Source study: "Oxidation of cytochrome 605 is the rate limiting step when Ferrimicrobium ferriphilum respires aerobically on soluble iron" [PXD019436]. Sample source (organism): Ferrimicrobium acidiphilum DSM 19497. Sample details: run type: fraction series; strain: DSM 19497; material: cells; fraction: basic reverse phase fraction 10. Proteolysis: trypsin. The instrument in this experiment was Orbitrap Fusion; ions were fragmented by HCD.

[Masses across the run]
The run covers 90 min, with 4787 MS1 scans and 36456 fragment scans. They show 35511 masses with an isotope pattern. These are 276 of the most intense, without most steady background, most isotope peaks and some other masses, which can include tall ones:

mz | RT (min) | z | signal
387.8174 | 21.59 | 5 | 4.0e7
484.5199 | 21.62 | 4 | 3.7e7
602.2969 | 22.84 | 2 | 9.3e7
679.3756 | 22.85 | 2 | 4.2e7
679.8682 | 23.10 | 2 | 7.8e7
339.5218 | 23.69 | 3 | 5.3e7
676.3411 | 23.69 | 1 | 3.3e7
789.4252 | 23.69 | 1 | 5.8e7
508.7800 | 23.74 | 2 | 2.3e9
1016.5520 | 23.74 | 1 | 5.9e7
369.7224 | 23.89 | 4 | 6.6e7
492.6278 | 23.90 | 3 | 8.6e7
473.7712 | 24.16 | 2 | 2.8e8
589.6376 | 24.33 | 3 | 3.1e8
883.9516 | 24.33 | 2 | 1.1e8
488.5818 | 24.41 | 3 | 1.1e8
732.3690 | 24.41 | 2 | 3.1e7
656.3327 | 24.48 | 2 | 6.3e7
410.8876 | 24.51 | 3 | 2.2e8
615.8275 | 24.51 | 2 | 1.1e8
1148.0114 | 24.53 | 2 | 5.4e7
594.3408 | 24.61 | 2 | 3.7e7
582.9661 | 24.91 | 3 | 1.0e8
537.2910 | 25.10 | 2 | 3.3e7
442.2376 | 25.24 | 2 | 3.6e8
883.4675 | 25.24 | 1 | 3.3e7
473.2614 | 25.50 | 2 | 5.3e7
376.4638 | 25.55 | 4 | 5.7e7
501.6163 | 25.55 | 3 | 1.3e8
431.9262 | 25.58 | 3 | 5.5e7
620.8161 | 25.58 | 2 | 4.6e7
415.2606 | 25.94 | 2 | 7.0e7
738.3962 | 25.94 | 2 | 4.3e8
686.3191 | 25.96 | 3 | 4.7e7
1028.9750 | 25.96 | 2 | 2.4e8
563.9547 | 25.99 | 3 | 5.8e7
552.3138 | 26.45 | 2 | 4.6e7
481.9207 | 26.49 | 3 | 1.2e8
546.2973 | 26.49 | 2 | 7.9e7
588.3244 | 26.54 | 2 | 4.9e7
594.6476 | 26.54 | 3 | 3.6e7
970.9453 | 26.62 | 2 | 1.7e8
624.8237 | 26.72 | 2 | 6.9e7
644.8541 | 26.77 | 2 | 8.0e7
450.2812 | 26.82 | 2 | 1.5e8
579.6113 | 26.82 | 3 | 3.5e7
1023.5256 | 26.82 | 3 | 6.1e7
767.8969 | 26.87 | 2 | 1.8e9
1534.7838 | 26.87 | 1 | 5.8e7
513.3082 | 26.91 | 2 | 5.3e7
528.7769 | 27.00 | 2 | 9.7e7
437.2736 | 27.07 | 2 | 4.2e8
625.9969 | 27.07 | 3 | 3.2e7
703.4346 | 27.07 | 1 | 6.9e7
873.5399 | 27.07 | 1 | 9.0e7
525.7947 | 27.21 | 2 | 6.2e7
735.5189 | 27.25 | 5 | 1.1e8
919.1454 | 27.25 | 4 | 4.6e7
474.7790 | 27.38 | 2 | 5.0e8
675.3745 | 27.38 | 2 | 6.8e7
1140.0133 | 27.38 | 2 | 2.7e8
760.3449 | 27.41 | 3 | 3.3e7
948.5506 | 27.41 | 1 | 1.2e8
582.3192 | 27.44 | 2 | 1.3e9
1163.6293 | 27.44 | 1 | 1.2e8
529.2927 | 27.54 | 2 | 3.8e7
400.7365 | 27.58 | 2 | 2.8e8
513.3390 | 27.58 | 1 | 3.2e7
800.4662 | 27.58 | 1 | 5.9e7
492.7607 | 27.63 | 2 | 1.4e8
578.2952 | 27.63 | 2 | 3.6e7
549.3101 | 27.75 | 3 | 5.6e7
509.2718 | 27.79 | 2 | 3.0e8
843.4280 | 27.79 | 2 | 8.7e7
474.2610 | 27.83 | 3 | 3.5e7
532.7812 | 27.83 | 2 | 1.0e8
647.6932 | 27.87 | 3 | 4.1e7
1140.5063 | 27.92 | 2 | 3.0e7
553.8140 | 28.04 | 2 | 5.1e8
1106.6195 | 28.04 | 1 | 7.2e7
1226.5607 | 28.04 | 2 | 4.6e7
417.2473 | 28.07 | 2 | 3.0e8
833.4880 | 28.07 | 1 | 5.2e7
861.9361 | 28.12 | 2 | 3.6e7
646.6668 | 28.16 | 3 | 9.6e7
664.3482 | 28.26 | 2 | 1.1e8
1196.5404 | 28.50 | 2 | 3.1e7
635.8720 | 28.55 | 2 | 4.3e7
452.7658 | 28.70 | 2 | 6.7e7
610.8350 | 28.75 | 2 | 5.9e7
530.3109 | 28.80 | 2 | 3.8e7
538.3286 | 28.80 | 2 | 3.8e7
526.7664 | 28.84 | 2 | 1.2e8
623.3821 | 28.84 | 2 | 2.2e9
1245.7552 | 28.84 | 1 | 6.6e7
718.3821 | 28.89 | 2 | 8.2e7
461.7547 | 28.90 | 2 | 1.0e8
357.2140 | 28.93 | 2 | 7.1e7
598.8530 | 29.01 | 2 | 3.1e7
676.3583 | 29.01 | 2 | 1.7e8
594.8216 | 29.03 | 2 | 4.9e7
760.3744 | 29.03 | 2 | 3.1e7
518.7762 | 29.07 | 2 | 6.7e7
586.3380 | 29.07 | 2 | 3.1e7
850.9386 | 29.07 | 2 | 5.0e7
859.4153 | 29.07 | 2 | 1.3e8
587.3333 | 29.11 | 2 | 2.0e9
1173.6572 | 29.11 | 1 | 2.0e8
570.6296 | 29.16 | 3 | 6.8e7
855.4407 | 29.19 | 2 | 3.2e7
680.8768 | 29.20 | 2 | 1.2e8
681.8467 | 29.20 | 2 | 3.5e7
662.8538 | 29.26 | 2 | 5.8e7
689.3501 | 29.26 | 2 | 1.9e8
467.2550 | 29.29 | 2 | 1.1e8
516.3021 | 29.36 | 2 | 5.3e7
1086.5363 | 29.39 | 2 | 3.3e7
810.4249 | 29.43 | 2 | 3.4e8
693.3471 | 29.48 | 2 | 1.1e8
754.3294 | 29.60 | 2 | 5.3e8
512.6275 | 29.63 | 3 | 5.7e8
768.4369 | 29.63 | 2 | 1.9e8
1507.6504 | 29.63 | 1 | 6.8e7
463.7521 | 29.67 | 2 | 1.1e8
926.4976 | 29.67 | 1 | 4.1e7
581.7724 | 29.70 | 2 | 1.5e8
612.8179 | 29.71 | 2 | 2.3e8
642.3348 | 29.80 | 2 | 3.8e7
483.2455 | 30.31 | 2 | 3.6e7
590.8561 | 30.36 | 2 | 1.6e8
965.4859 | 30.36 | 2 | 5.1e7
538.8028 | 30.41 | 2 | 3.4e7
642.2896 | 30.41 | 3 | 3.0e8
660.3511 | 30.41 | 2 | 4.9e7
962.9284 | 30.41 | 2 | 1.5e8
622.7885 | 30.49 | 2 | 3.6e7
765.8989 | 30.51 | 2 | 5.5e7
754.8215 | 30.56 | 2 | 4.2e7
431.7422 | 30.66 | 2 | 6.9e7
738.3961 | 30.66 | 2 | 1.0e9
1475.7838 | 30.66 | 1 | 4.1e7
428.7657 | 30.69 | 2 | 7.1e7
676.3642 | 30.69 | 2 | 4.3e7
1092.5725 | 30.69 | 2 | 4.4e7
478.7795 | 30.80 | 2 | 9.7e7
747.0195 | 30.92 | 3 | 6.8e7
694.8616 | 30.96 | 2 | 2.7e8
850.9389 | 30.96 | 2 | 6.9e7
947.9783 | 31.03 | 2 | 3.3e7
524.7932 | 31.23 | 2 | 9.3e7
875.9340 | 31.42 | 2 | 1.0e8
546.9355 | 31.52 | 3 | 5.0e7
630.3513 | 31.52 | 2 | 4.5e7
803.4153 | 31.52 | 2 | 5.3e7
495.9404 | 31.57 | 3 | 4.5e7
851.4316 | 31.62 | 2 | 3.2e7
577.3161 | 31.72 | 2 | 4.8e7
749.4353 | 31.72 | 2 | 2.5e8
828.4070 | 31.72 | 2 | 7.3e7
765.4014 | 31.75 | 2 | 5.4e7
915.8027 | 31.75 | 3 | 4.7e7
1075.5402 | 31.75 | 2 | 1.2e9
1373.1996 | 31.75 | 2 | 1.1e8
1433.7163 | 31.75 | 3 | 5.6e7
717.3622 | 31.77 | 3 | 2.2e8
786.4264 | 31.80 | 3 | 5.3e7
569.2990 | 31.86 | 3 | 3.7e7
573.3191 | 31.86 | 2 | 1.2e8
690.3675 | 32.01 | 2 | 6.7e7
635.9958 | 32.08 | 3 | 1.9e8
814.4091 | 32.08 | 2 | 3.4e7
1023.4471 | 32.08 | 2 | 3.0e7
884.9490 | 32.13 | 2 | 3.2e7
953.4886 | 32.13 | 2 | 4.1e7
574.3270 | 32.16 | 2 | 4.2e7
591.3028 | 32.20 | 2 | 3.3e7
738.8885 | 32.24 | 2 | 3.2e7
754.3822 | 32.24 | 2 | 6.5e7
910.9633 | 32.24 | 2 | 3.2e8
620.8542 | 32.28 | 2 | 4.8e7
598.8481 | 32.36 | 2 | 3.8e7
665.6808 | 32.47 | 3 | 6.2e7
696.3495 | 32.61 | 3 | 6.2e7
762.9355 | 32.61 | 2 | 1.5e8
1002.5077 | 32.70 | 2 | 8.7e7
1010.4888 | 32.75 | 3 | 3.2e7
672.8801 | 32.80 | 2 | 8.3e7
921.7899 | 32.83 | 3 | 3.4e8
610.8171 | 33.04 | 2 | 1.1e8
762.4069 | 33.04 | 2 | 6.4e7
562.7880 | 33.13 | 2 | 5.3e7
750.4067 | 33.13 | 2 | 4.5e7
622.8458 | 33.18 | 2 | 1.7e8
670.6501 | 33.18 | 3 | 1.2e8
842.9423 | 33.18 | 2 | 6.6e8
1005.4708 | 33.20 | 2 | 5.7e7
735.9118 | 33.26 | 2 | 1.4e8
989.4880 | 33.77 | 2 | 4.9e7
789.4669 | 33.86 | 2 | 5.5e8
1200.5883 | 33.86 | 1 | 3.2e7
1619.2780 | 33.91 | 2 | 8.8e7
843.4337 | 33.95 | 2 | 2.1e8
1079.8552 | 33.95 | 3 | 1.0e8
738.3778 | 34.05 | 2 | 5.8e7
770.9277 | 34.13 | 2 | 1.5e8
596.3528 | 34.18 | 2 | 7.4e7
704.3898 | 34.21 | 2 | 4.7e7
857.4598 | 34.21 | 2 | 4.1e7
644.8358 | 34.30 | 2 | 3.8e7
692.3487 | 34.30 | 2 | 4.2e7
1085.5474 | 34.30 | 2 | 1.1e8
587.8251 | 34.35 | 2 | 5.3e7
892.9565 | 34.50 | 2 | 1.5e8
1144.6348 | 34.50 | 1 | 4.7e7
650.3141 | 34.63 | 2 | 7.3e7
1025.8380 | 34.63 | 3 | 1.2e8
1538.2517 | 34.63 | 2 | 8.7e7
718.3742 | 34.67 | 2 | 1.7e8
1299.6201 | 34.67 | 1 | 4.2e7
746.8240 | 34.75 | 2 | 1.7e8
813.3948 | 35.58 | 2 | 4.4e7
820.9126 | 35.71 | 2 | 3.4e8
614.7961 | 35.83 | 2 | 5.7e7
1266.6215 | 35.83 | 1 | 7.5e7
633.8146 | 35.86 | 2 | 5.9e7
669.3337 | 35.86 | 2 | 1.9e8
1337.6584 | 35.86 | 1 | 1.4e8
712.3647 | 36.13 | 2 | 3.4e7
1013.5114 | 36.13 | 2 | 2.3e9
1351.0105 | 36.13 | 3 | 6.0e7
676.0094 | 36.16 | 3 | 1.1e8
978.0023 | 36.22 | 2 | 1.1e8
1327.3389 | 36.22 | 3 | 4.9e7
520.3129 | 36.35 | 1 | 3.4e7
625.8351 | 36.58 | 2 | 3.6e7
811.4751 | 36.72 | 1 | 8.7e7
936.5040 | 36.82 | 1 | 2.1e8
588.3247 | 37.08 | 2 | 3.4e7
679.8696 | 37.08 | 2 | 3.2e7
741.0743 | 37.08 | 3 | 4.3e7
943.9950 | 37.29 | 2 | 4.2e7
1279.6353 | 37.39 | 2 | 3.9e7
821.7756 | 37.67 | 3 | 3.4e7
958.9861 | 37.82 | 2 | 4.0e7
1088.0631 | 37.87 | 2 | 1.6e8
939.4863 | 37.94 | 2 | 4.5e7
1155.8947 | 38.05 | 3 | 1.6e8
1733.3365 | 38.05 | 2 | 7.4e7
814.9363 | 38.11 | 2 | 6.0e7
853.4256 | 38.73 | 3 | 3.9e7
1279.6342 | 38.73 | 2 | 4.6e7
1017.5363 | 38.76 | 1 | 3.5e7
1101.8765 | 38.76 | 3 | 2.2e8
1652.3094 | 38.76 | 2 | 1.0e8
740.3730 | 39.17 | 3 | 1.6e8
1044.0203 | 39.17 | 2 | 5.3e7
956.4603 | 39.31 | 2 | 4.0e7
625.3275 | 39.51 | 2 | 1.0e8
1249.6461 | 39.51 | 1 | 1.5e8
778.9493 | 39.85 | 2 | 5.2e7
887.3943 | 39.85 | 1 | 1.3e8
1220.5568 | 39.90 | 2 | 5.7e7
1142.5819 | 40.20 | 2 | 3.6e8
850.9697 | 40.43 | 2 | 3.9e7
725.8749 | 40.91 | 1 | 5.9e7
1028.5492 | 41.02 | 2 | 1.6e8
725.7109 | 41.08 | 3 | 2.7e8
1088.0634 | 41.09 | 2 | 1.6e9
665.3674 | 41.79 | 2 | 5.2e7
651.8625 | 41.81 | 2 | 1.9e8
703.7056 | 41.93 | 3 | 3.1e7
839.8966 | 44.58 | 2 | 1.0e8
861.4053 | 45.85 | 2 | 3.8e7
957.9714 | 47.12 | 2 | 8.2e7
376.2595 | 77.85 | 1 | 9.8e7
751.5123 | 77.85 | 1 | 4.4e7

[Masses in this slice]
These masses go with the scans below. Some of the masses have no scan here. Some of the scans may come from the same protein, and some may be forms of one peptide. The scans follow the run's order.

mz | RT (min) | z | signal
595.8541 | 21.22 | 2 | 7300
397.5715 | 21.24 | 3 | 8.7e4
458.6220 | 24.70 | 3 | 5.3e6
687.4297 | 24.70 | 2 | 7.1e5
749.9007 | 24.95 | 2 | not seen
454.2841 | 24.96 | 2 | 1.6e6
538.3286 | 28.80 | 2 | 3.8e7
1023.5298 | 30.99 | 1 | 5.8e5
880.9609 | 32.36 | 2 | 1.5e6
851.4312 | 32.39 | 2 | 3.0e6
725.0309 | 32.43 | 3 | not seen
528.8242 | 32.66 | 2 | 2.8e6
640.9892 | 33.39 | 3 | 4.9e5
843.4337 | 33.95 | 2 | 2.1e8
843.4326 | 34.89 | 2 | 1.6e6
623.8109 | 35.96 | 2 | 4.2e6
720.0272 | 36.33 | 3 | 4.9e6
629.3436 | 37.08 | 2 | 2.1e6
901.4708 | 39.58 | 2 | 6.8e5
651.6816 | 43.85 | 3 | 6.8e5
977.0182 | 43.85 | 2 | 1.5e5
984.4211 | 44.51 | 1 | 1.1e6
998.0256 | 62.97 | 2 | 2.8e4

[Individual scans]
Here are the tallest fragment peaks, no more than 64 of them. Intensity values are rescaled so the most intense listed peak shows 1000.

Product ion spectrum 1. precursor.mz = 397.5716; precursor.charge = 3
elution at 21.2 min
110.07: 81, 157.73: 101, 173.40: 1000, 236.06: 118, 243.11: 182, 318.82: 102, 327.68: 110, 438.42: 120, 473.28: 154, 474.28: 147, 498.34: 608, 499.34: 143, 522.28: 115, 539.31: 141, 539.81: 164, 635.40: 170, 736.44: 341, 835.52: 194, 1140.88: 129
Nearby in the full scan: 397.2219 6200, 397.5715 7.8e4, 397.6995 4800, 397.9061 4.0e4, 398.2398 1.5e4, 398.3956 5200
Peak assignments: {"498.34": "y4", "635.40": "y5 +H", "736.44": "y6 +T", "835.52": "y7 +V", "539.31": "y9^2+ +NQ", "473.28": "y8-H2O^2+", "243.11": "internal-NQ", "110.07": "immonium H", "539.81": "y9^2+ 13C"}
Best candidate: LNQVTHPLIR
How sure: very high, 99%

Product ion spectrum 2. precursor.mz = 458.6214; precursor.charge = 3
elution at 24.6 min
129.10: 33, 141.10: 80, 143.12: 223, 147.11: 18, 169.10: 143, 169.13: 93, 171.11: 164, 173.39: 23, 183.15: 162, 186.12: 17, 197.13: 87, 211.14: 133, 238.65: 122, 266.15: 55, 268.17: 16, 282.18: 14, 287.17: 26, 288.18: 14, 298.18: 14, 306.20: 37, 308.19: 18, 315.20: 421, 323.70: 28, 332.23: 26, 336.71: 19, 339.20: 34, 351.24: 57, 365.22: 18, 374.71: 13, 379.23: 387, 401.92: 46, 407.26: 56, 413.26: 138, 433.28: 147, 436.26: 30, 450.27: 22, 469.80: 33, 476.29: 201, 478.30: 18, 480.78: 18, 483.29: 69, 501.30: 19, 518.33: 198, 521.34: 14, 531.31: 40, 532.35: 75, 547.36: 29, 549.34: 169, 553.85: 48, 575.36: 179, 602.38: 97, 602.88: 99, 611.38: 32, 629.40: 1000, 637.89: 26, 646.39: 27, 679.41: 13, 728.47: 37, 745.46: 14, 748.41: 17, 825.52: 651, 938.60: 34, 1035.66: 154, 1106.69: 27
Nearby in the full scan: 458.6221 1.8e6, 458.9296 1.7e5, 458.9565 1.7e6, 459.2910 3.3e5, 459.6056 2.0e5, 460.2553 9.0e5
Peak assignments: {"147.11": "y1 +K", "332.23": "y3 +GK", "433.28": "y4 +T", "532.35": "y5 +V", "629.40": "y6 +P", "315.20": "y6^2+", "728.47": "y7 +V", "825.52": "y8 +P", "413.26": "y8^2+", "938.60": "y9 +L", "469.80": "y9^2+", "1035.66": "y10 +P", "518.33": "y10^2+", "1106.69": "y11 +A", "553.85": "y11^2+", "602.38": "y12^2+ +P", "401.92": "y12^3+", "637.89": "y13^2+ +A", "171.11": "b2 +VA", "268.17": "b3 +P", "339.20": "b4 +A", "436.26": "b5 +P", "549.34": "b6 +L", "646.39": "b7 +P", "745.46": "b8 +V", "129.10": "y1-H2O", "611.38": "y6-H2O", "306.20": "y6-H2O^2+", "143.12": "a2", "521.34": "a6", "141.10": "internal-AP-CO", "169.10": "internal-AP", "169.13": "internal-PV-CO", "183.15": "internal-PL-CO", "186.12": "internal-GK", "197.13": "internal-PV", "211.14": "internal-PL", "266.15": "internal-PAP", "282.18": "internal-APL", "287.17": "internal-TGK", "298.18": "internal-PVT", "308.19": "internal-PLP", "379.23": "internal-PAPL", "407.26": "internal-PLPV", "476.29": "internal-PAPLP", "483.29": "internal-PVTGK", "575.36": "internal-PAPLPV", "602.88": "y12^2+ 13C"}
Best candidate: VAPAPLPVPVTGKK
How sure: very high, 99%

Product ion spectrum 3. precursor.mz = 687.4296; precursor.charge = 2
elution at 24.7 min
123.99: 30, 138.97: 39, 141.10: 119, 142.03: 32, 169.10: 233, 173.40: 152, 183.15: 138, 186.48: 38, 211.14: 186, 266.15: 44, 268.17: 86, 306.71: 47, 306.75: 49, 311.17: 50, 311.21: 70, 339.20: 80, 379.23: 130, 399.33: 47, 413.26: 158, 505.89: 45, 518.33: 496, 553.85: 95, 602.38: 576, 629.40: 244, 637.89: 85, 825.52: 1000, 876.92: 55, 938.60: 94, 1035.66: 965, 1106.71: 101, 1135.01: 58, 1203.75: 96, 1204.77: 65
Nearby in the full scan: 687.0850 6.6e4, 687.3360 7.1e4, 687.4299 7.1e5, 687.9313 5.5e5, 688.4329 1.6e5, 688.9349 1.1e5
The same neutral mass as scan 2, at another charge and at about the same time. The peaks in common include scan 2's y8, y8^2+, y9, y10, y10^2+, y11^2+, y12^2+ and y13^2+.
Peak assignments: {"629.40": "y6", "825.52": "y8 +PV", "413.26": "y8^2+", "938.60": "y9 +L", "1035.66": "y10 +P", "518.33": "y10^2+", "553.85": "y11^2+ +A", "1203.75": "y12 +P", "602.38": "y12^2+", "637.89": "y13^2+ +A", "268.17": "b3 +VAP", "339.20": "b4 +A", "311.21": "a4", "141.10": "internal-AP-CO", "169.10": "internal-AP", "183.15": "internal-PL-CO", "211.14": "internal-PL", "266.15": "internal-PAP", "379.23": "internal-PAPL"}
Best candidate: VAPAPLPVPVTGKK
How sure: very high, 99%

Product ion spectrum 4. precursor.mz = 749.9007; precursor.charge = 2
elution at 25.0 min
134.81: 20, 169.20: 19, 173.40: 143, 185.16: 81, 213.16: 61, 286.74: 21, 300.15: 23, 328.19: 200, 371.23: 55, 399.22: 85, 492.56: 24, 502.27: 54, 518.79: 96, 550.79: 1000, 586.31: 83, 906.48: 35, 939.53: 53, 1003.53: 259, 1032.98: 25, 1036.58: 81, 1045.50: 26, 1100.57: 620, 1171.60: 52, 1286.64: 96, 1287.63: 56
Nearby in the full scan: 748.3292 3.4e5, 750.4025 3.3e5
Peak assignments: {"906.48": "y8", "1003.53": "y9 +P", "502.27": "y9^2+", "1100.57": "y10 +P", "550.79": "y10^2+", "586.31": "y11^2+ +A", "1286.64": "y12 +D", "213.16": "b2 +VL", "328.19": "b3 +D", "399.22": "b4 +A", "371.23": "y3-NH3", "939.53": "y9-CH4SO", "1036.58": "y10-CH4SO", "518.79": "y10-CH4SO^2+", "185.16": "a2", "300.15": "internal-LDA"}
Best candidate: VLDAPPGM[Oxidation]SVQQIK
How sure: moderate, 80%
Not ruled out: VLDAPP[Oxidation]GMSVQQIK (very low, 10%)

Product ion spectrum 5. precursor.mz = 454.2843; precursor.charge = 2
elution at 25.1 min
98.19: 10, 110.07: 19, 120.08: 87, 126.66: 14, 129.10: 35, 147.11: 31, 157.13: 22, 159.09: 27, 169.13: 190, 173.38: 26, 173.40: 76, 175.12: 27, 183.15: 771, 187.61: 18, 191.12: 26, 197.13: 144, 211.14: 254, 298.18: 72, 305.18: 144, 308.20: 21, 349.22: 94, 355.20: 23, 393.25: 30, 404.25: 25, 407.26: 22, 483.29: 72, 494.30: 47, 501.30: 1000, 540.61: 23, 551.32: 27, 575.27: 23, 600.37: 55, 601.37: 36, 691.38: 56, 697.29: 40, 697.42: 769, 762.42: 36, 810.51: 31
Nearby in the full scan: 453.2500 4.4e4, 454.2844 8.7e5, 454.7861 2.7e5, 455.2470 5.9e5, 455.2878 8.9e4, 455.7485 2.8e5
Peak assignments: {"147.11": "y1 +K", "305.18": "y3 +TG", "404.25": "y4 +V", "501.30": "y5 +P", "600.37": "y6 +V", "697.42": "y7 +P", "349.22": "y7^2+", "810.51": "y8 +L", "211.14": "b2 +PL", "308.20": "b3 +P", "407.26": "b4 +V", "129.10": "y1-H2O", "483.29": "y5-H2O", "183.15": "a2", "169.13": "internal-PV-CO", "197.13": "internal-PV", "298.18": "internal-PVT", "355.20": "internal-PVTG", "393.25": "internal-PVPV", "494.30": "internal-PVPVT"}
Best candidate: PLPVPVTGK
How sure: very high, 99%

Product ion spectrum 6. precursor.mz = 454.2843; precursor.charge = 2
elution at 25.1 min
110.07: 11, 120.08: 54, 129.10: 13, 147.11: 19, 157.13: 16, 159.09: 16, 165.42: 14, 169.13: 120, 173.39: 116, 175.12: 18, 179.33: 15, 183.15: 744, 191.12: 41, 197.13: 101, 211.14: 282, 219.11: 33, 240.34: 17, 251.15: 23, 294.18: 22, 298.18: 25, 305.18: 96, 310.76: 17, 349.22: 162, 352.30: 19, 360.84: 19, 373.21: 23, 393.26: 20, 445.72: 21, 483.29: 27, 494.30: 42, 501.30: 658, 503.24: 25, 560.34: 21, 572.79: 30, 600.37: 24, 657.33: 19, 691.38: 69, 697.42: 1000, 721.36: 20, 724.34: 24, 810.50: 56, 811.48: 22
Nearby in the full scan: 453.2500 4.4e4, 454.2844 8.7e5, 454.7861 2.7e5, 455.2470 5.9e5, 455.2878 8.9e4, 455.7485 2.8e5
Same precursor as scan 5 and at about the same time. Shared peaks include scan 5's b2, y1, y3, y5, y6, y7, y7^2+ and y8.
Peak assignments: {"147.11": "y1 +K", "305.18": "y3 +TG", "501.30": "y5 +PV", "251.15": "y5^2+", "600.37": "y6 +V", "697.42": "y7 +P", "349.22": "y7^2+", "810.50": "y8 +L", "211.14": "b2 +PL", "129.10": "y1-H2O", "483.29": "y5-H2O", "183.15": "a2", "169.13": "internal-PV-CO", "197.13": "internal-PV", "294.18": "internal-PVP", "298.18": "internal-PVT"}
Best candidate: PLPVPVTGK
How sure: very high, 99%

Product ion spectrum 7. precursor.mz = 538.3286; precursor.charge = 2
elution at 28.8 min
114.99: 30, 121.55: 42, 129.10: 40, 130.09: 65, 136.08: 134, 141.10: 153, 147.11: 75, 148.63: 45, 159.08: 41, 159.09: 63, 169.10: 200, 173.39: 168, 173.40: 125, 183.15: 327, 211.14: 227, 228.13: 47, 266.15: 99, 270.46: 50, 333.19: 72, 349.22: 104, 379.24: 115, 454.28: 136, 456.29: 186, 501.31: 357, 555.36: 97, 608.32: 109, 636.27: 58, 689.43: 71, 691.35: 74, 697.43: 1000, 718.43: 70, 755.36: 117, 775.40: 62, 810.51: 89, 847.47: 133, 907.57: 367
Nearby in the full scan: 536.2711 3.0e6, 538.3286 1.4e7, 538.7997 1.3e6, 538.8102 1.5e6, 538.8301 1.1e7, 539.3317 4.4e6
Against scan 5, this peptide measures about 168.09 Da heavier. Recurring here: scan 5's y1, y5, y7, y7^2+ and y8. Moved by the same mass: that scan's b2 to 379.24 (b4 here).
Peak assignments: {"147.11": "y1 +K", "501.31": "y5", "697.43": "y7 +PV", "349.22": "y7^2+", "810.51": "y8 +L", "907.57": "y9 +P", "454.28": "y9^2+", "169.10": "b2 +PA", "266.15": "b3 +P", "379.24": "b4 +L", "129.10": "y1-H2O", "130.09": "y1-NH3", "141.10": "a2", "159.08": "internal-TG", "183.15": "internal-PL-CO", "211.14": "internal-PL"}
Best candidate: PAPLPVPVTGK
How sure: very high, 99%

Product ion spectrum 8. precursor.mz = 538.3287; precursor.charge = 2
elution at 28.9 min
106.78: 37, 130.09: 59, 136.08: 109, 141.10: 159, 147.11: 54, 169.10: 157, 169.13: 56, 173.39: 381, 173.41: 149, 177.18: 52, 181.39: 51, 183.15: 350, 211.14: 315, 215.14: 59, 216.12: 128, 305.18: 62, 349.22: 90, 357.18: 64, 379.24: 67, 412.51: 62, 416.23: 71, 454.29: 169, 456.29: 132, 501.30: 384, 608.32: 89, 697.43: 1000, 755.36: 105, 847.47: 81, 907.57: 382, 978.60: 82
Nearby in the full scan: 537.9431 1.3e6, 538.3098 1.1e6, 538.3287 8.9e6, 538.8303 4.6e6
Same precursor as scan 7 and at about the same time. The peaks in common include that scan's b2, b4, y1, y5, y7, y7^2+, y9 and y9^2+.
Peak assignments: {"147.11": "y1 +K", "305.18": "y3 +TG", "501.30": "y5 +PV", "697.43": "y7 +PV", "349.22": "y7^2+", "907.57": "y9 +PL", "454.29": "y9^2+", "978.60": "y10 +A", "169.10": "b2 +PA", "379.24": "b4 +PL", "130.09": "y1-NH3", "141.10": "a2", "183.15": "internal-PL-CO", "211.14": "internal-PL"}
Best candidate: PAPLPVPVTGK
How sure: very high, 99%

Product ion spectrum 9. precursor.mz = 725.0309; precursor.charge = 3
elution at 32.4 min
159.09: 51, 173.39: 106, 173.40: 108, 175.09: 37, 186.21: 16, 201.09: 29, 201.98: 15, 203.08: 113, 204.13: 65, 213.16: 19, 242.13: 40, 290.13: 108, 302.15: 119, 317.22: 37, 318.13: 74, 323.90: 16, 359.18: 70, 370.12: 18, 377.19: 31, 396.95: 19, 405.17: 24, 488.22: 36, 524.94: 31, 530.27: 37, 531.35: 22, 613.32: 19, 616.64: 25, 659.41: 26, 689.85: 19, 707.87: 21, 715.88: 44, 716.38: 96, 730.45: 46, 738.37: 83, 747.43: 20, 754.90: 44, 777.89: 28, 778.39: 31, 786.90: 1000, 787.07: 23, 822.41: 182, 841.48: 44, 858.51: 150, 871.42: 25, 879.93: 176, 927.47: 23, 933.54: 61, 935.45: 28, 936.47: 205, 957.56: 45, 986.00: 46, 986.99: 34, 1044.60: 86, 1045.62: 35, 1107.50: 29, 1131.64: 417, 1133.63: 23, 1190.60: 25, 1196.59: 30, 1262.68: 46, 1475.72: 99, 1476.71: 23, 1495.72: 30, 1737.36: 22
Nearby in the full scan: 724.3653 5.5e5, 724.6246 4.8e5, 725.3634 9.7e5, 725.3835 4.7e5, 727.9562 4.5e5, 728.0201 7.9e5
Peak assignments: {"377.19": "y2 +W[Oxidation]R", "747.43": "y5 +IKE", "1190.60": "y9", "689.85": "y11^2+ +GM", "1475.72": "y12 +P", "738.37": "y12^2+", "786.90": "y13^2+ +P", "822.41": "y14^2+ +A", "879.93": "y15^2+ +D", "936.47": "y16^2+ +L", "986.00": "y17^2+ +V", "203.08": "b2 +MA", "302.15": "b3 +V", "530.27": "b5 +LD", "359.18": "y2-H2O", "488.22": "y3-H2O", "777.89": "y13-H2O^2+", "778.39": "y13-NH3^2+", "871.42": "y15-NH3^2+", "927.47": "y16-H2O^2+", "175.09": "a2", "213.16": "internal-VL", "159.09": "immonium W"}
Best candidate: MAVLDAPPGMSVQ[Deamidated]QIKEW[Oxidation]R
How sure: high, 90%

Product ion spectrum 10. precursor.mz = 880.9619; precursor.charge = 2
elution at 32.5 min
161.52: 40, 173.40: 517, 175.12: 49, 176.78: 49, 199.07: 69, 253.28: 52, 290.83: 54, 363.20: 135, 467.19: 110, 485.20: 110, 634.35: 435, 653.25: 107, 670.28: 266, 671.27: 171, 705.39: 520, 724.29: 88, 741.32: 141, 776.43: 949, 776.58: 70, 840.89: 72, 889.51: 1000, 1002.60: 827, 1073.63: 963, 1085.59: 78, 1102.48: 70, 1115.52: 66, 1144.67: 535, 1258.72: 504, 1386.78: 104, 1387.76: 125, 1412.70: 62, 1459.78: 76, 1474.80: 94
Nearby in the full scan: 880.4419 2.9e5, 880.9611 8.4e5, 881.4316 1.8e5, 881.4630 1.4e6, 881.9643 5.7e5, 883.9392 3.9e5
Peak assignments: {"175.12": "y1 +R", "363.20": "y3 +TS", "634.35": "y6 +GTL", "705.39": "y7 +A", "776.43": "y8 +A", "889.51": "y9 +L", "1002.60": "y10 +L", "1073.63": "y11 +A", "1144.67": "y12 +A", "1258.72": "y13 +N", "1386.78": "y14 +Q", "199.07": "b2-H2O", "485.20": "b5-H2O", "670.28": "b7-H2O", "741.32": "b8-H2O"}
Best candidate: ESASQNAALLAAGTLTSR
How sure: very high, 99%

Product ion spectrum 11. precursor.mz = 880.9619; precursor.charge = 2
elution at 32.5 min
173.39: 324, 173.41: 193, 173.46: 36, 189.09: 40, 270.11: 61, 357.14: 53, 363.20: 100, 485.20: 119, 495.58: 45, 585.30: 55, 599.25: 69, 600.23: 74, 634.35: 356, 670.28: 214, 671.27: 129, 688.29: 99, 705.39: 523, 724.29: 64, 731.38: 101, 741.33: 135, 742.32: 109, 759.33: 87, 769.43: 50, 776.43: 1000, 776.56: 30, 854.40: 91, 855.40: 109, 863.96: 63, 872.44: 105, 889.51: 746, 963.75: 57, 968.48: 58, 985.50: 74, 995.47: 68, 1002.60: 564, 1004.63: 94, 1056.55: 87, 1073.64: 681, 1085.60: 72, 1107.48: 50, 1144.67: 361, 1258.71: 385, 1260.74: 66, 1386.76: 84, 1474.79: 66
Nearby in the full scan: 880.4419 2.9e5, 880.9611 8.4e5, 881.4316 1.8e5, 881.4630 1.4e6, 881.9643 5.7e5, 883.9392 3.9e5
The same precursor as scan 10 and at about the same time. Recurring here: that scan's y7, y8, y9, y10, y11, y12, y13 and y14.
Peak assignments: {"363.20": "y3 +TSR", "634.35": "y6 +GTL", "705.39": "y7 +A", "776.43": "y8 +A", "889.51": "y9 +L", "1002.60": "y10 +L", "1073.64": "y11 +A", "1144.67": "y12 +A", "1258.71": "y13 +N", "1386.76": "y14 +Q", "688.29": "b7", "759.33": "b8 +A", "985.50": "b10 +LL", "270.11": "b3-H2O", "357.14": "b4-H2O", "485.20": "b5-H2O", "599.25": "b6-H2O", "600.23": "b6-NH3", "670.28": "b7-H2O", "671.27": "b7-NH3", "854.40": "b9-H2O", "189.09": "a2"}
Best candidate: ESASQNAALLAAGTLTSR
How sure: very high, 99%

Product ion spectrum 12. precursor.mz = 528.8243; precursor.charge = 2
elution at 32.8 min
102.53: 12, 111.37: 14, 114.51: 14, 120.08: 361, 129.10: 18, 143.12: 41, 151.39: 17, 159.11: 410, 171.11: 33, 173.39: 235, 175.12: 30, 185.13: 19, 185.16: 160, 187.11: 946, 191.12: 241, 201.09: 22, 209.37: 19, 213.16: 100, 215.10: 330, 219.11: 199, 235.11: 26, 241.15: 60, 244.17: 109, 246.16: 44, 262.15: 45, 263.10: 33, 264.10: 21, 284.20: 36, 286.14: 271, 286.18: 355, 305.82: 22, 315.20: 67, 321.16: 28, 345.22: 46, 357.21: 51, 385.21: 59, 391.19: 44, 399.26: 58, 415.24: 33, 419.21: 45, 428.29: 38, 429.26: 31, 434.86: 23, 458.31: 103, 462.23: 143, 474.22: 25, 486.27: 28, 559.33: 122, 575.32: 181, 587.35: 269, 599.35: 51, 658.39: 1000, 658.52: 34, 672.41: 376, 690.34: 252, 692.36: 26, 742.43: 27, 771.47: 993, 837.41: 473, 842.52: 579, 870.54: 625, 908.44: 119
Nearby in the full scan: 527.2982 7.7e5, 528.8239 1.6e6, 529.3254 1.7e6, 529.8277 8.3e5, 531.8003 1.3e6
Peak assignments: {"175.12": "y1 +R", "246.16": "y2 +A", "345.22": "y3 +V", "458.31": "y4 +L", "587.35": "y5 +E", "658.39": "y6 +A", "771.47": "y7 +I", "870.54": "y8 +V", "187.11": "b2 +SV", "286.18": "b3 +V", "399.26": "b4 +I", "159.11": "a2", "143.12": "internal-VA-CO", "171.11": "internal-VA", "185.13": "internal-IA", "185.16": "internal-VI-CO", "201.09": "internal-AE", "213.16": "internal-VI", "284.20": "internal-VIA"}
Best candidate: SVVIAELVAR
How sure: very high, 99%

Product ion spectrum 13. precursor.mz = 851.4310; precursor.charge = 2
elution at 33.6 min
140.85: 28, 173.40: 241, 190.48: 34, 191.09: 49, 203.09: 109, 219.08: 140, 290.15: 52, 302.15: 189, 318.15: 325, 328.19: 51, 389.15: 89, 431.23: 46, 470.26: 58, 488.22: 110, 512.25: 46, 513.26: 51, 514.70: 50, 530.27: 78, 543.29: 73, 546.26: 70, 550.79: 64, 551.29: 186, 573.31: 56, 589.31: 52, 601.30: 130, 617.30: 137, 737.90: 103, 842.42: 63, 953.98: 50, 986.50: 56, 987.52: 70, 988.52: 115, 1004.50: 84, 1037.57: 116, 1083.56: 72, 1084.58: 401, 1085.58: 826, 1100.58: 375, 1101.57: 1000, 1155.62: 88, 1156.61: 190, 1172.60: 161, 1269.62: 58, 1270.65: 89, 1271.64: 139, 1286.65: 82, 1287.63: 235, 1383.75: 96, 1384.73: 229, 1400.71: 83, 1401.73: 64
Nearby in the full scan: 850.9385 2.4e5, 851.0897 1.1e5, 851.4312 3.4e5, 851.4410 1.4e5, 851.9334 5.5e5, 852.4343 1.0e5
Against scan 9, this peptide measures about 471.22 Da lighter. Recurring here: scan 9's b2, b3 and b5. Shifted by that mass, divided by the ion's charge: that scan's y13^2+ to 551.29 (y10^2+ here).
Peak assignments: {"1101.57": "y10", "551.29": "y10^2+", "1172.60": "y11 +A", "1287.63": "y12 +D", "1400.71": "y13 +L", "203.09": "b2 +MA", "302.15": "b3 +V", "530.27": "b5 +LD", "601.30": "b6 +A", "986.50": "y9-H2O", "1037.57": "y10-CH4SO", "1083.56": "y10-H2O", "1269.62": "y12-H2O", "512.25": "b5-H2O", "573.31": "a6", "842.42": "parent-H2O^2+", "328.19": "internal-VLD", "488.22": "internal-PGM[Oxidation]SV"}
Best candidate: MAVLDAPPGM[Oxidation]SVQ[Deamidated]QIK
How sure: low, 50%
Not ruled out: MAVLDAPP[Oxidation]GMSVQ[Deamidated]QIK (very low, 35%); anything else (very low, 15%)

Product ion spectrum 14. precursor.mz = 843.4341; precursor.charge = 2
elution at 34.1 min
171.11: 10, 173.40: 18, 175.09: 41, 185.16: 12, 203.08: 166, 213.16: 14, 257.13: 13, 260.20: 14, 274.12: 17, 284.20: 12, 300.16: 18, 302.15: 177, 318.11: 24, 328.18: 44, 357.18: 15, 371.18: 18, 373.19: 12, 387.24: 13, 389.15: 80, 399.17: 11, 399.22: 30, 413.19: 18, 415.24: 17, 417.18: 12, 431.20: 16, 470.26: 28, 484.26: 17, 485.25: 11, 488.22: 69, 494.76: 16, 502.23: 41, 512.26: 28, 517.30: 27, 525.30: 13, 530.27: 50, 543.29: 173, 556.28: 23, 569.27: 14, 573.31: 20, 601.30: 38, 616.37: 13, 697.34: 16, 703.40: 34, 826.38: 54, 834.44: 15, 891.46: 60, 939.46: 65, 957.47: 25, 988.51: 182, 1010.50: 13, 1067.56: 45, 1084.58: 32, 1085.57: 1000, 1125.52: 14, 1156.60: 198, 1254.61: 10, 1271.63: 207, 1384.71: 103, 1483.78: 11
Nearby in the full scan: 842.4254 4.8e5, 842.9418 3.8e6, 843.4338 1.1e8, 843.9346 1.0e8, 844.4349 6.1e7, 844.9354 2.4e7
Compared with scan 9, the neutral mass is about 487.22 Da lighter. Recurring here: that scan's b2, b3 and b5. Moved by the same mass, divided by the ion's charge: scan 9's y12 to 988.51 (y9 here), y12^2+ to 494.76 (y9^2+ here), y13^2+ to 543.29 (y10^2+ here).
Peak assignments: {"260.20": "y2 +IK", "517.30": "y4 +Q[Deamidated]Q", "616.37": "y5 +V", "703.40": "y6 +S", "834.44": "y7 +M", "891.46": "y8 +G", "988.51": "y9 +P", "494.76": "y9^2+", "1085.57": "y10 +P", "543.29": "y10^2+", "1156.60": "y11 +A", "1271.63": "y12 +D", "1384.71": "y13 +L", "1483.78": "y14 +V", "203.08": "b2 +MA", "302.15": "b3 +V", "415.24": "b4 +L", "530.27": "b5 +D", "601.30": "b6 +A", "1067.56": "y10-H2O", "1254.61": "y12-NH3", "512.26": "b5-H2O", "175.09": "a2", "387.24": "a4", "573.31": "a6", "171.11": "internal-AV", "185.16": "internal-VL-CO", "213.16": "internal-VL", "284.20": "internal-AVL", "300.16": "internal-LDA", "328.18": "internal-VLD", "357.18": "internal-VQ[Deamidated]Q", "399.22": "internal-AVLD", "470.26": "internal-VQ[Deamidated]QI", "569.27": "internal-PPGMSV"}
Best candidate: MAVLDAPPGMSVQ[Deamidated]QIK
How sure: low, 55%
Not ruled out: MAVLDAPPGMSVQQ[Deamidated]IK (low, 45%)

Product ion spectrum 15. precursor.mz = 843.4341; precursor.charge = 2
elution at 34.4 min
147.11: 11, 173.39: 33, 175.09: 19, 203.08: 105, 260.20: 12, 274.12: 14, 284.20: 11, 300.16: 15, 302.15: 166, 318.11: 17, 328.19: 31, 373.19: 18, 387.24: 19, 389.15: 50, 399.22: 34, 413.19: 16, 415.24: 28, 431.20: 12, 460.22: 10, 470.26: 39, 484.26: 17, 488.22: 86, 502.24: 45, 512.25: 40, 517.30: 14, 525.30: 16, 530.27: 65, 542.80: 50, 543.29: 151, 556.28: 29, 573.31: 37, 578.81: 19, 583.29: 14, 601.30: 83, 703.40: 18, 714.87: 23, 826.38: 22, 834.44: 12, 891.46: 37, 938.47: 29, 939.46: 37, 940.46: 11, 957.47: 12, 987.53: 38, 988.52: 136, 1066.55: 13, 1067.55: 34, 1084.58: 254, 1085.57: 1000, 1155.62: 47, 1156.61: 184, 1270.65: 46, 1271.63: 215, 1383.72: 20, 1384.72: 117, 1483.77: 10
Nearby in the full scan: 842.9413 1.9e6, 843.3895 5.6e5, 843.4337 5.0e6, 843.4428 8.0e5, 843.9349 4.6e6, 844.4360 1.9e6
Compared with scan 9, this peptide measures about 487.22 Da lighter. Recurring here: that scan's b2, b3 and b5. Moved by the same mass, divided by the ion's charge: scan 9's y12 to 988.52 (y9 here), y13^2+ to 543.29 (y10^2+ here), y14^2+ to 578.81 (y11^2+ here).
Peak assignments: {"147.11": "y1 +K", "260.20": "y2 +I", "517.30": "y4 +Q[Deamidated]Q", "703.40": "y6 +SV", "834.44": "y7 +M", "891.46": "y8 +G", "988.52": "y9 +P", "1085.57": "y10 +P", "543.29": "y10^2+", "1156.61": "y11 +A", "578.81": "y11^2+", "1271.63": "y12 +D", "1384.72": "y13 +L", "1483.77": "y14 +V", "203.08": "b2 +MA", "302.15": "b3 +V", "415.24": "b4 +L", "530.27": "b5 +D", "601.30": "b6 +A", "1067.55": "y10-H2O", "512.25": "b5-H2O", "583.29": "b6-H2O", "175.09": "a2", "387.24": "a4", "573.31": "a6", "284.20": "internal-AVL", "300.16": "internal-LDA", "328.19": "internal-VLD", "399.22": "internal-AVLD", "470.26": "internal-VQ[Deamidated]QI"}
Best candidate: MAVLDAPPGMSVQ[Deamidated]QIK
How sure: low, 55%
Not ruled out: MAVLDAPPGMSVQQ[Deamidated]IK (low, 45%)

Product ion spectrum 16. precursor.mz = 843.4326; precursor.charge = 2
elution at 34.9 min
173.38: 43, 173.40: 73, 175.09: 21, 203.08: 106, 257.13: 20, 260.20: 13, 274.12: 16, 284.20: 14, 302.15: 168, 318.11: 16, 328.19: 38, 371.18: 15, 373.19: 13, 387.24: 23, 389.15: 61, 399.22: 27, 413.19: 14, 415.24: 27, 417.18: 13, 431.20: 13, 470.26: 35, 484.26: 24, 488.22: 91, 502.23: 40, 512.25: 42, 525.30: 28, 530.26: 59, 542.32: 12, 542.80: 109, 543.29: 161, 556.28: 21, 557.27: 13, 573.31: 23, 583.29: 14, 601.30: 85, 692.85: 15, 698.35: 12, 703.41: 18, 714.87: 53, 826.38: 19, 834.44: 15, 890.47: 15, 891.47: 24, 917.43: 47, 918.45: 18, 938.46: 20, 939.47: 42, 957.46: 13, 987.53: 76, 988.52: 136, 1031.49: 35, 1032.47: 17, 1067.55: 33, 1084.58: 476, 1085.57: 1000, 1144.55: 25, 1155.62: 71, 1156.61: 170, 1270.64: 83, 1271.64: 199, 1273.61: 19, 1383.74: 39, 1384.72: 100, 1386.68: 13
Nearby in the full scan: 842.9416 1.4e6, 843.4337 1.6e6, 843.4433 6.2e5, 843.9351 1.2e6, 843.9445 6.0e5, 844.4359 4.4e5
Against scan 9, the neutral mass is about 487.22 Da lighter. Shared peaks include that scan's b2, b3 and b5. Moved by the same mass, divided by the ion's charge: scan 9's y12 to 988.52 (y9 here), y13^2+ to 543.29 (y10^2+ here), y16^2+ to 692.85 (y13^2+ here).
Peak assignments: {"260.20": "y2 +IK", "703.41": "y6", "834.44": "y7 +M", "891.47": "y8 +G", "988.52": "y9 +P", "1085.57": "y10 +P", "543.29": "y10^2+", "1156.61": "y11 +A", "1271.64": "y12 +D", "1384.72": "y13 +L", "692.85": "y13^2+", "203.08": "b2 +MA", "302.15": "b3 +V", "415.24": "b4 +L", "530.26": "b5 +D", "601.30": "b6 +A", "698.35": "b7 +P", "1067.55": "y10-H2O", "512.25": "b5-H2O", "583.29": "b6-H2O", "175.09": "a2", "387.24": "a4", "573.31": "a6", "284.20": "internal-AVL", "328.19": "internal-VLD", "399.22": "internal-AVLD", "470.26": "internal-VQ[Deamidated]QI"}
Best candidate: MAVLDAPPGMSVQ[Deamidated]QIK
How sure: low, 55%
Not ruled out: MAVLDAPPGMSVQQ[Deamidated]IK (low, 40%)

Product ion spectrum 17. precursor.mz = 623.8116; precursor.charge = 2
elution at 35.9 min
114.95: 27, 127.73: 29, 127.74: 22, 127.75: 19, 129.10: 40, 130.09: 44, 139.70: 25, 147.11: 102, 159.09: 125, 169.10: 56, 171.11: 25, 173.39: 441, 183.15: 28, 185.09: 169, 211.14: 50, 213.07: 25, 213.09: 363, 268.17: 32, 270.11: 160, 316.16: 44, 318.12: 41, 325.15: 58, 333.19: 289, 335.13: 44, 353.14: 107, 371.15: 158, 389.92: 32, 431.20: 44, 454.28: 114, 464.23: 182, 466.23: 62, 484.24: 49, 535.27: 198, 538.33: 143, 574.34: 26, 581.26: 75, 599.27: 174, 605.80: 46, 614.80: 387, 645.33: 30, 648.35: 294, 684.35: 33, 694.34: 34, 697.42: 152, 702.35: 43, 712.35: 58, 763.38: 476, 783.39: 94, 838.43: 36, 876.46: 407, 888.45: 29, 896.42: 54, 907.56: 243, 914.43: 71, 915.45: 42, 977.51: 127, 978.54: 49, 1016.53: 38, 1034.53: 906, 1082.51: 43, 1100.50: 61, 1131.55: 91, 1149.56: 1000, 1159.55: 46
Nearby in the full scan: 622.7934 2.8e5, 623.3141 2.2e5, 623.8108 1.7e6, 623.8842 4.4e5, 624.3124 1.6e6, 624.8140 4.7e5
Peak assignments: {"147.11": "y1 +K", "333.19": "y2 +W", "464.23": "y3 +M", "535.27": "y4 +A", "648.35": "y5 +L", "763.38": "y6 +D", "876.46": "y7 +I", "977.51": "y8 +T", "1034.53": "y9 +G", "1149.56": "y10 +D", "213.09": "b2 +PD", "270.11": "b3 +G", "371.15": "b4 +T", "484.24": "b5 +I", "599.27": "b6 +D", "712.35": "b7 +L", "783.39": "b8 +A", "914.43": "b9 +M", "1100.50": "b10 +W", "129.10": "y1-H2O", "130.09": "y1-NH3", "316.16": "y2-NH3", "1016.53": "y9-H2O", "1131.55": "y10-H2O", "353.14": "b4-H2O", "466.23": "b5-H2O", "581.26": "b6-H2O", "694.34": "b7-H2O", "896.42": "b9-H2O", "185.09": "a2", "684.35": "a7", "614.80": "parent-H2O^2+", "318.12": "internal-MW", "431.20": "internal-DLAM", "159.09": "immonium W"}
Best candidate: PDGTIDLAMWK
How sure: very high, 99%

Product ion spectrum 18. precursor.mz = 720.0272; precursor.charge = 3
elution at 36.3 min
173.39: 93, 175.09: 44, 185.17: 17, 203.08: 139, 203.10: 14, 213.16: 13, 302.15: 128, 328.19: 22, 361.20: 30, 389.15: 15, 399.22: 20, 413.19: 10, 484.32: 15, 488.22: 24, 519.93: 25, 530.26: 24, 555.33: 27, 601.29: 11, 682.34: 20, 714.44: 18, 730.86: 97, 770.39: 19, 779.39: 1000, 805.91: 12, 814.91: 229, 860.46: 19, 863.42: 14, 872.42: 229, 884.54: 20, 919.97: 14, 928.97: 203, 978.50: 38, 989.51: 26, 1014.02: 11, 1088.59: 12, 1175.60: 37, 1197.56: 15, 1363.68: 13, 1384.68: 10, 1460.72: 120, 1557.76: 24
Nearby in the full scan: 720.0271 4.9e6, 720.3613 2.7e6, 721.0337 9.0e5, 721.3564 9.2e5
Relative to scan 9, this peptide measures about 15.01 Da lighter. Recurring here: scan 9's b2, b3 and b5. Moved by the same mass, divided by the ion's charge: scan 9's y9 to 1175.60, y11^2+ to 682.34, y12 to 1460.72, y12^2+ to 730.86, y13^2+ to 779.39.
Peak assignments: {"361.20": "y2 +WR", "860.46": "y6", "989.51": "y7 +Q[Deamidated]", "1088.59": "y8 +V", "1175.60": "y9 +S", "1363.68": "y11 +GM", "682.34": "y11^2+", "1460.72": "y12 +P", "730.86": "y12^2+", "1557.76": "y13 +P", "779.39": "y13^2+", "814.91": "y14^2+ +A", "872.42": "y15^2+ +D", "928.97": "y16^2+ +L", "978.50": "y17^2+ +V", "1014.02": "y18^2+ +A", "203.08": "b2 +MA", "302.15": "b3 +V", "530.26": "b5 +LD", "601.29": "b6 +A", "770.39": "y13-H2O^2+", "805.91": "y14-H2O^2+", "863.42": "y15-H2O^2+", "919.97": "y16-H2O^2+", "175.09": "a2", "185.17": "internal-VL-CO", "213.16": "internal-VL", "328.19": "internal-VLD", "399.22": "internal-AVLD"}
Best candidate: MAVLDAPPGMSVQ[Deamidated]Q[Deamidated]IKEWR
How sure: very high, 99%

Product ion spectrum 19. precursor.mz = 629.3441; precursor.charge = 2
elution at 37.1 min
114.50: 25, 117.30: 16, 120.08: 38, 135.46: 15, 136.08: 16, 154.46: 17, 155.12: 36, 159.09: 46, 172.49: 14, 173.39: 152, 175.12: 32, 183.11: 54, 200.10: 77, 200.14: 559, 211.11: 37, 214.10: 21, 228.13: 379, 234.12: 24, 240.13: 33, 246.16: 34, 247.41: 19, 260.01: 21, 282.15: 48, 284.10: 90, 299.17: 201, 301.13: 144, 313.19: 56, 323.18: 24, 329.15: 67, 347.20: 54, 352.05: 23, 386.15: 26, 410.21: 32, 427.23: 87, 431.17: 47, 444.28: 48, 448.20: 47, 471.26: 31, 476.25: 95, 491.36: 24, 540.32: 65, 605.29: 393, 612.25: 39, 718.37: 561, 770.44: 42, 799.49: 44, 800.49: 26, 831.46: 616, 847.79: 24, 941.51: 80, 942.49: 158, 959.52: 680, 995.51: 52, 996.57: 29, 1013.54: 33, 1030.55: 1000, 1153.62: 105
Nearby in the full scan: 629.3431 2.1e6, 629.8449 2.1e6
Peak assignments: {"175.12": "y1 +R", "246.16": "y2 +A", "347.20": "y3 +T", "476.25": "y4 +E", "605.29": "y5 +E", "718.37": "y6 +I", "831.46": "y7 +L", "959.52": "y8 +Q", "1030.55": "y9 +A", "228.13": "b2 +NL", "299.17": "b3 +A", "427.23": "b4 +Q", "540.32": "b5 +L", "941.51": "y8-H2O", "942.49": "y8-NH3", "471.26": "y8-H2O^2+", "211.11": "b2-NH3", "282.15": "b3-NH3", "410.21": "b4-NH3", "995.51": "b9-NH3", "200.14": "a2", "200.10": "internal-AQ", "313.19": "internal-LAQ"}
Best candidate: NLAQLIEETAR
How sure: very high, 99%

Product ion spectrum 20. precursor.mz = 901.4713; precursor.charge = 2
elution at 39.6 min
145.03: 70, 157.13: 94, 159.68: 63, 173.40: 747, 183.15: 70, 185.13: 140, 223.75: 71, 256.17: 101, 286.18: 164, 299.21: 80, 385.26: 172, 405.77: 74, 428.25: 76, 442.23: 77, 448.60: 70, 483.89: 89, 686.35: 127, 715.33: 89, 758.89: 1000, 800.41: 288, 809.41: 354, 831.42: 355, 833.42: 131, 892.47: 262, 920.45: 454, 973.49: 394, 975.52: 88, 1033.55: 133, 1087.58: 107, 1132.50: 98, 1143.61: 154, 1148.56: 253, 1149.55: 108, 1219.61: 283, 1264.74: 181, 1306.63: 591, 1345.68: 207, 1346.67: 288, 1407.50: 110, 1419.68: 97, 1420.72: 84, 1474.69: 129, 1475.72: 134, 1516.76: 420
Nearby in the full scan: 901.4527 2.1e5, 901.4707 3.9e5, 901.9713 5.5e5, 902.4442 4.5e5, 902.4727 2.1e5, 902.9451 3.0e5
Peak assignments: {"385.26": "y3 +PLR", "686.35": "y6 +GED", "833.42": "y7 +F", "920.45": "y8 +S", "1033.55": "y9 +I", "1148.56": "y10 +D", "1219.61": "y11 +A", "1306.63": "y12 +S", "1516.76": "y14 +PL", "758.89": "y14^2+", "809.41": "y15^2+ +T", "185.13": "b2 +LA", "286.18": "b3 +T", "800.41": "y15-H2O^2+", "157.13": "a2", "892.47": "parent-H2O^2+"}
Best candidate: LATPLSADISFGEDPLR
How sure: very high, 99%

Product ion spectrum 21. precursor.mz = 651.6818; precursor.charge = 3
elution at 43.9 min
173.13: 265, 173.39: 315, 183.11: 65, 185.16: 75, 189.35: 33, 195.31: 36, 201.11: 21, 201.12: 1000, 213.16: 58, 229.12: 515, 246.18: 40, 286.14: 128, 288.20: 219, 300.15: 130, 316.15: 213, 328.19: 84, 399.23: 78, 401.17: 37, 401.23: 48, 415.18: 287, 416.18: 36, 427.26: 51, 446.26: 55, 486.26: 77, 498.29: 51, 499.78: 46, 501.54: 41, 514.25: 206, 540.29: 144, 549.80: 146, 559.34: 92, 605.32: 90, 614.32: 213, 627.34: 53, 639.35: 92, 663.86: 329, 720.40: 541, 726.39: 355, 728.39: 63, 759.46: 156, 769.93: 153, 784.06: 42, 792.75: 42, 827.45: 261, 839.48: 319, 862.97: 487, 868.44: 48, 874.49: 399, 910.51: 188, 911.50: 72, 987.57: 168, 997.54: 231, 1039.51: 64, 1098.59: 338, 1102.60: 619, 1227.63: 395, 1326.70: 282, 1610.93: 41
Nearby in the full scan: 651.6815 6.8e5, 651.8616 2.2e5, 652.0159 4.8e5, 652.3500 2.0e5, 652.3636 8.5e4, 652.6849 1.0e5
Peak assignments: {"288.20": "y2 +LR", "540.29": "y4 +HD", "639.35": "y5 +V", "839.48": "y7 +LS", "910.51": "y8 +A", "997.54": "y9 +S", "1098.59": "y10 +T", "549.80": "y10^2+", "614.32": "y11^2+ +E", "1326.70": "y12 +V", "663.86": "y12^2+", "720.40": "y13^2+ +I", "769.93": "y14^2+ +V", "827.45": "y15^2+ +D", "862.97": "y16^2+ +A", "229.12": "b2 +DL", "300.15": "b3 +A", "415.18": "b4 +D", "514.25": "b5 +V", "627.34": "b6 +I", "605.32": "y11-H2O^2+", "201.12": "a2", "486.26": "a5", "185.16": "internal-VI-CO", "213.16": "internal-VI", "286.14": "internal-ADV", "328.19": "internal-DVI", "399.23": "internal-LADV", "427.26": "internal-DVIV"}
Best candidate: DLADVIVETSALSVHDLR
How sure: very high, 99%
Likely also present: SLDLDSIIAEVK/2 at m/z 651.86, with y2 246.18, b3 316.15, y4 446.26, y5 559.34, y7 759.46, y8 874.49, y9 987.57, y10 1102.60

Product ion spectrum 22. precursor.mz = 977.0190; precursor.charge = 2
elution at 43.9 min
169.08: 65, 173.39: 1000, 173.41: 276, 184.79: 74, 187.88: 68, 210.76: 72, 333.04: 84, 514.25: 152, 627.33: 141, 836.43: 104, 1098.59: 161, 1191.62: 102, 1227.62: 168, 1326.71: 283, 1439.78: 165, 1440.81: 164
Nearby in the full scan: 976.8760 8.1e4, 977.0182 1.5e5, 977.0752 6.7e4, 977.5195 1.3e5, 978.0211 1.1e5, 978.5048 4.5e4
Same neutral mass as scan 21, in a different charge state and at about the same time. Recurring here: scan 21's b5, b6, y10 and y12.
Peak assignments: {"1098.59": "y10", "1227.62": "y11 +E", "1326.71": "y12 +V", "1439.78": "y13 +I", "514.25": "b5", "627.33": "b6 +I"}
Best candidate: DLADVIVETSALSVHDLR
How sure: low, 60%
Not ruled out: anything else (low, 40%)

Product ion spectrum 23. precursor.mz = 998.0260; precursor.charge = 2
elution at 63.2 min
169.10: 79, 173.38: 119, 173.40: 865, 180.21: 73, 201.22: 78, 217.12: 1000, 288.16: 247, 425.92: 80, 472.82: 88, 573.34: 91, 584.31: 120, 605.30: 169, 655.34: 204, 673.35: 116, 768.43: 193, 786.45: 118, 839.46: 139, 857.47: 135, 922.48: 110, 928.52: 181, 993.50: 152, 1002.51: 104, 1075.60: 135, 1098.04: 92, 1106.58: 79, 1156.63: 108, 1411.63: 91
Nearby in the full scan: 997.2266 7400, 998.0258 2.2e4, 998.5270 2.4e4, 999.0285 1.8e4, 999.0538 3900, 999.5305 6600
Peak assignments: {"217.12": "y2 +PT", "288.16": "b3 +SLS", "673.35": "b8", "857.47": "b10 +IA", "928.52": "b11 +A", "584.31": "b7-H2O", "655.34": "b8-H2O", "768.43": "b9-H2O", "839.46": "b10-H2O", "1156.63": "b13-H2O", "169.10": "internal-AP"}
Best candidate: SLSAAATAIAAFVGFTEVAPT
How sure: high, 90%

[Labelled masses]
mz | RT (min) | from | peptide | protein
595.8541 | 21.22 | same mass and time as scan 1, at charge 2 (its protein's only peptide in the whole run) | LNQVTHPLIR | coaE (rests on one peptide)
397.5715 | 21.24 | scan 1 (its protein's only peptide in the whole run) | LNQVTHPLIR | coaE (rests on one peptide)
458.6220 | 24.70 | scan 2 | VAPAPLPVPVTGKK | Phage tail sheath protein (A0A0D8FR14)
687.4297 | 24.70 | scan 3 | VAPAPLPVPVTGKK | Phage tail sheath protein (A0A0D8FR14)
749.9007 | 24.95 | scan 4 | VLDAPPGM[Oxidation]SVQQIK (site uncertain) | Phage tail sheath protein (A0A0D8FR14)
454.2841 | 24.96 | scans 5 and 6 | PLPVPVTGK | Phage tail sheath protein (A0A0D8FR14)
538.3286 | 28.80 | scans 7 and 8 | PAPLPVPVTGK | Phage tail sheath protein (A0A0D8FR14)
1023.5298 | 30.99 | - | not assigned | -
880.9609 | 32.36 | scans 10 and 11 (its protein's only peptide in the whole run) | ESASQNAALLAAGTLTSR | mviN (rests on one peptide)
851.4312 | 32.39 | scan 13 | MAVLDAPPGM[Oxidation]SVQ[Deamidated]QIK (site uncertain) | Phage tail sheath protein (A0A0D8FR14)
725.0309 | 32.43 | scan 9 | MAVLDAPPGMSVQ[Deamidated]QIKEW[Oxidation]R | Phage tail sheath protein (A0A0D8FR14)
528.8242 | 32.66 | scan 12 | SVVIAELVAR | GlmZ(SRNA)-inactivating NTPase (A0A0D8FV89)
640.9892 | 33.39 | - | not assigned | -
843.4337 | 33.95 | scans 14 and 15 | MAVLDAPPGMSVQ[Deamidated]QIK (site uncertain) | Phage tail sheath protein (A0A0D8FR14)
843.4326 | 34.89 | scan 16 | MAVLDAPPGMSVQ[Deamidated]QIK (site uncertain) | Phage tail sheath protein (A0A0D8FR14)
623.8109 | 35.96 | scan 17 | PDGTIDLAMWK | Phage tail sheath protein (A0A0D8FR14)
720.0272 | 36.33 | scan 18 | MAVLDAPPGMSVQ[Deamidated]Q[Deamidated]IKEWR | Phage tail sheath protein (A0A0D8FR14)
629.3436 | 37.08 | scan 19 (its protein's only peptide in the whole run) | NLAQLIEETAR | smc3 (rests on one peptide)
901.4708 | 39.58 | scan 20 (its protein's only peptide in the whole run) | LATPLSADISFGEDPLR | cca (rests on one peptide)
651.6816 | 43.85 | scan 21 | DLADVIVETSALSVHDLR | GlmZ(SRNA)-inactivating NTPase (A0A0D8FV89)
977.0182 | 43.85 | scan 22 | DLADVIVETSALSVHDLR (uncertain) | GlmZ(SRNA)-inactivating NTPase (A0A0D8FV89), if the peptide is right
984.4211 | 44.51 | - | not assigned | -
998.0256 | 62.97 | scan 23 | SLSAAATAIAAFVGFTEVAPT | Phage tail sheath protein (A0A0D8FR14)

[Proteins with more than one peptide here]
- Scans 2, 3, 4, 5, 6, 7, 8, 9, 13, 14, 15, 16, 17, 18 and 23: 8 peptides of Phage tail sheath protein (FEAC_28460, A0A0D8FR14). These scans cover residues 20-40, 210-223, 258-268 and 285-303 of its 521 residues.
- Scans 12 and 21: 2 peptides of GlmZ(SRNA)-inactivating NTPase (FEAC_13560, A0A0D8FV89). These scans cover residues 128-145 and 255-264 of its 284 residues. Scan 22 may belong here too.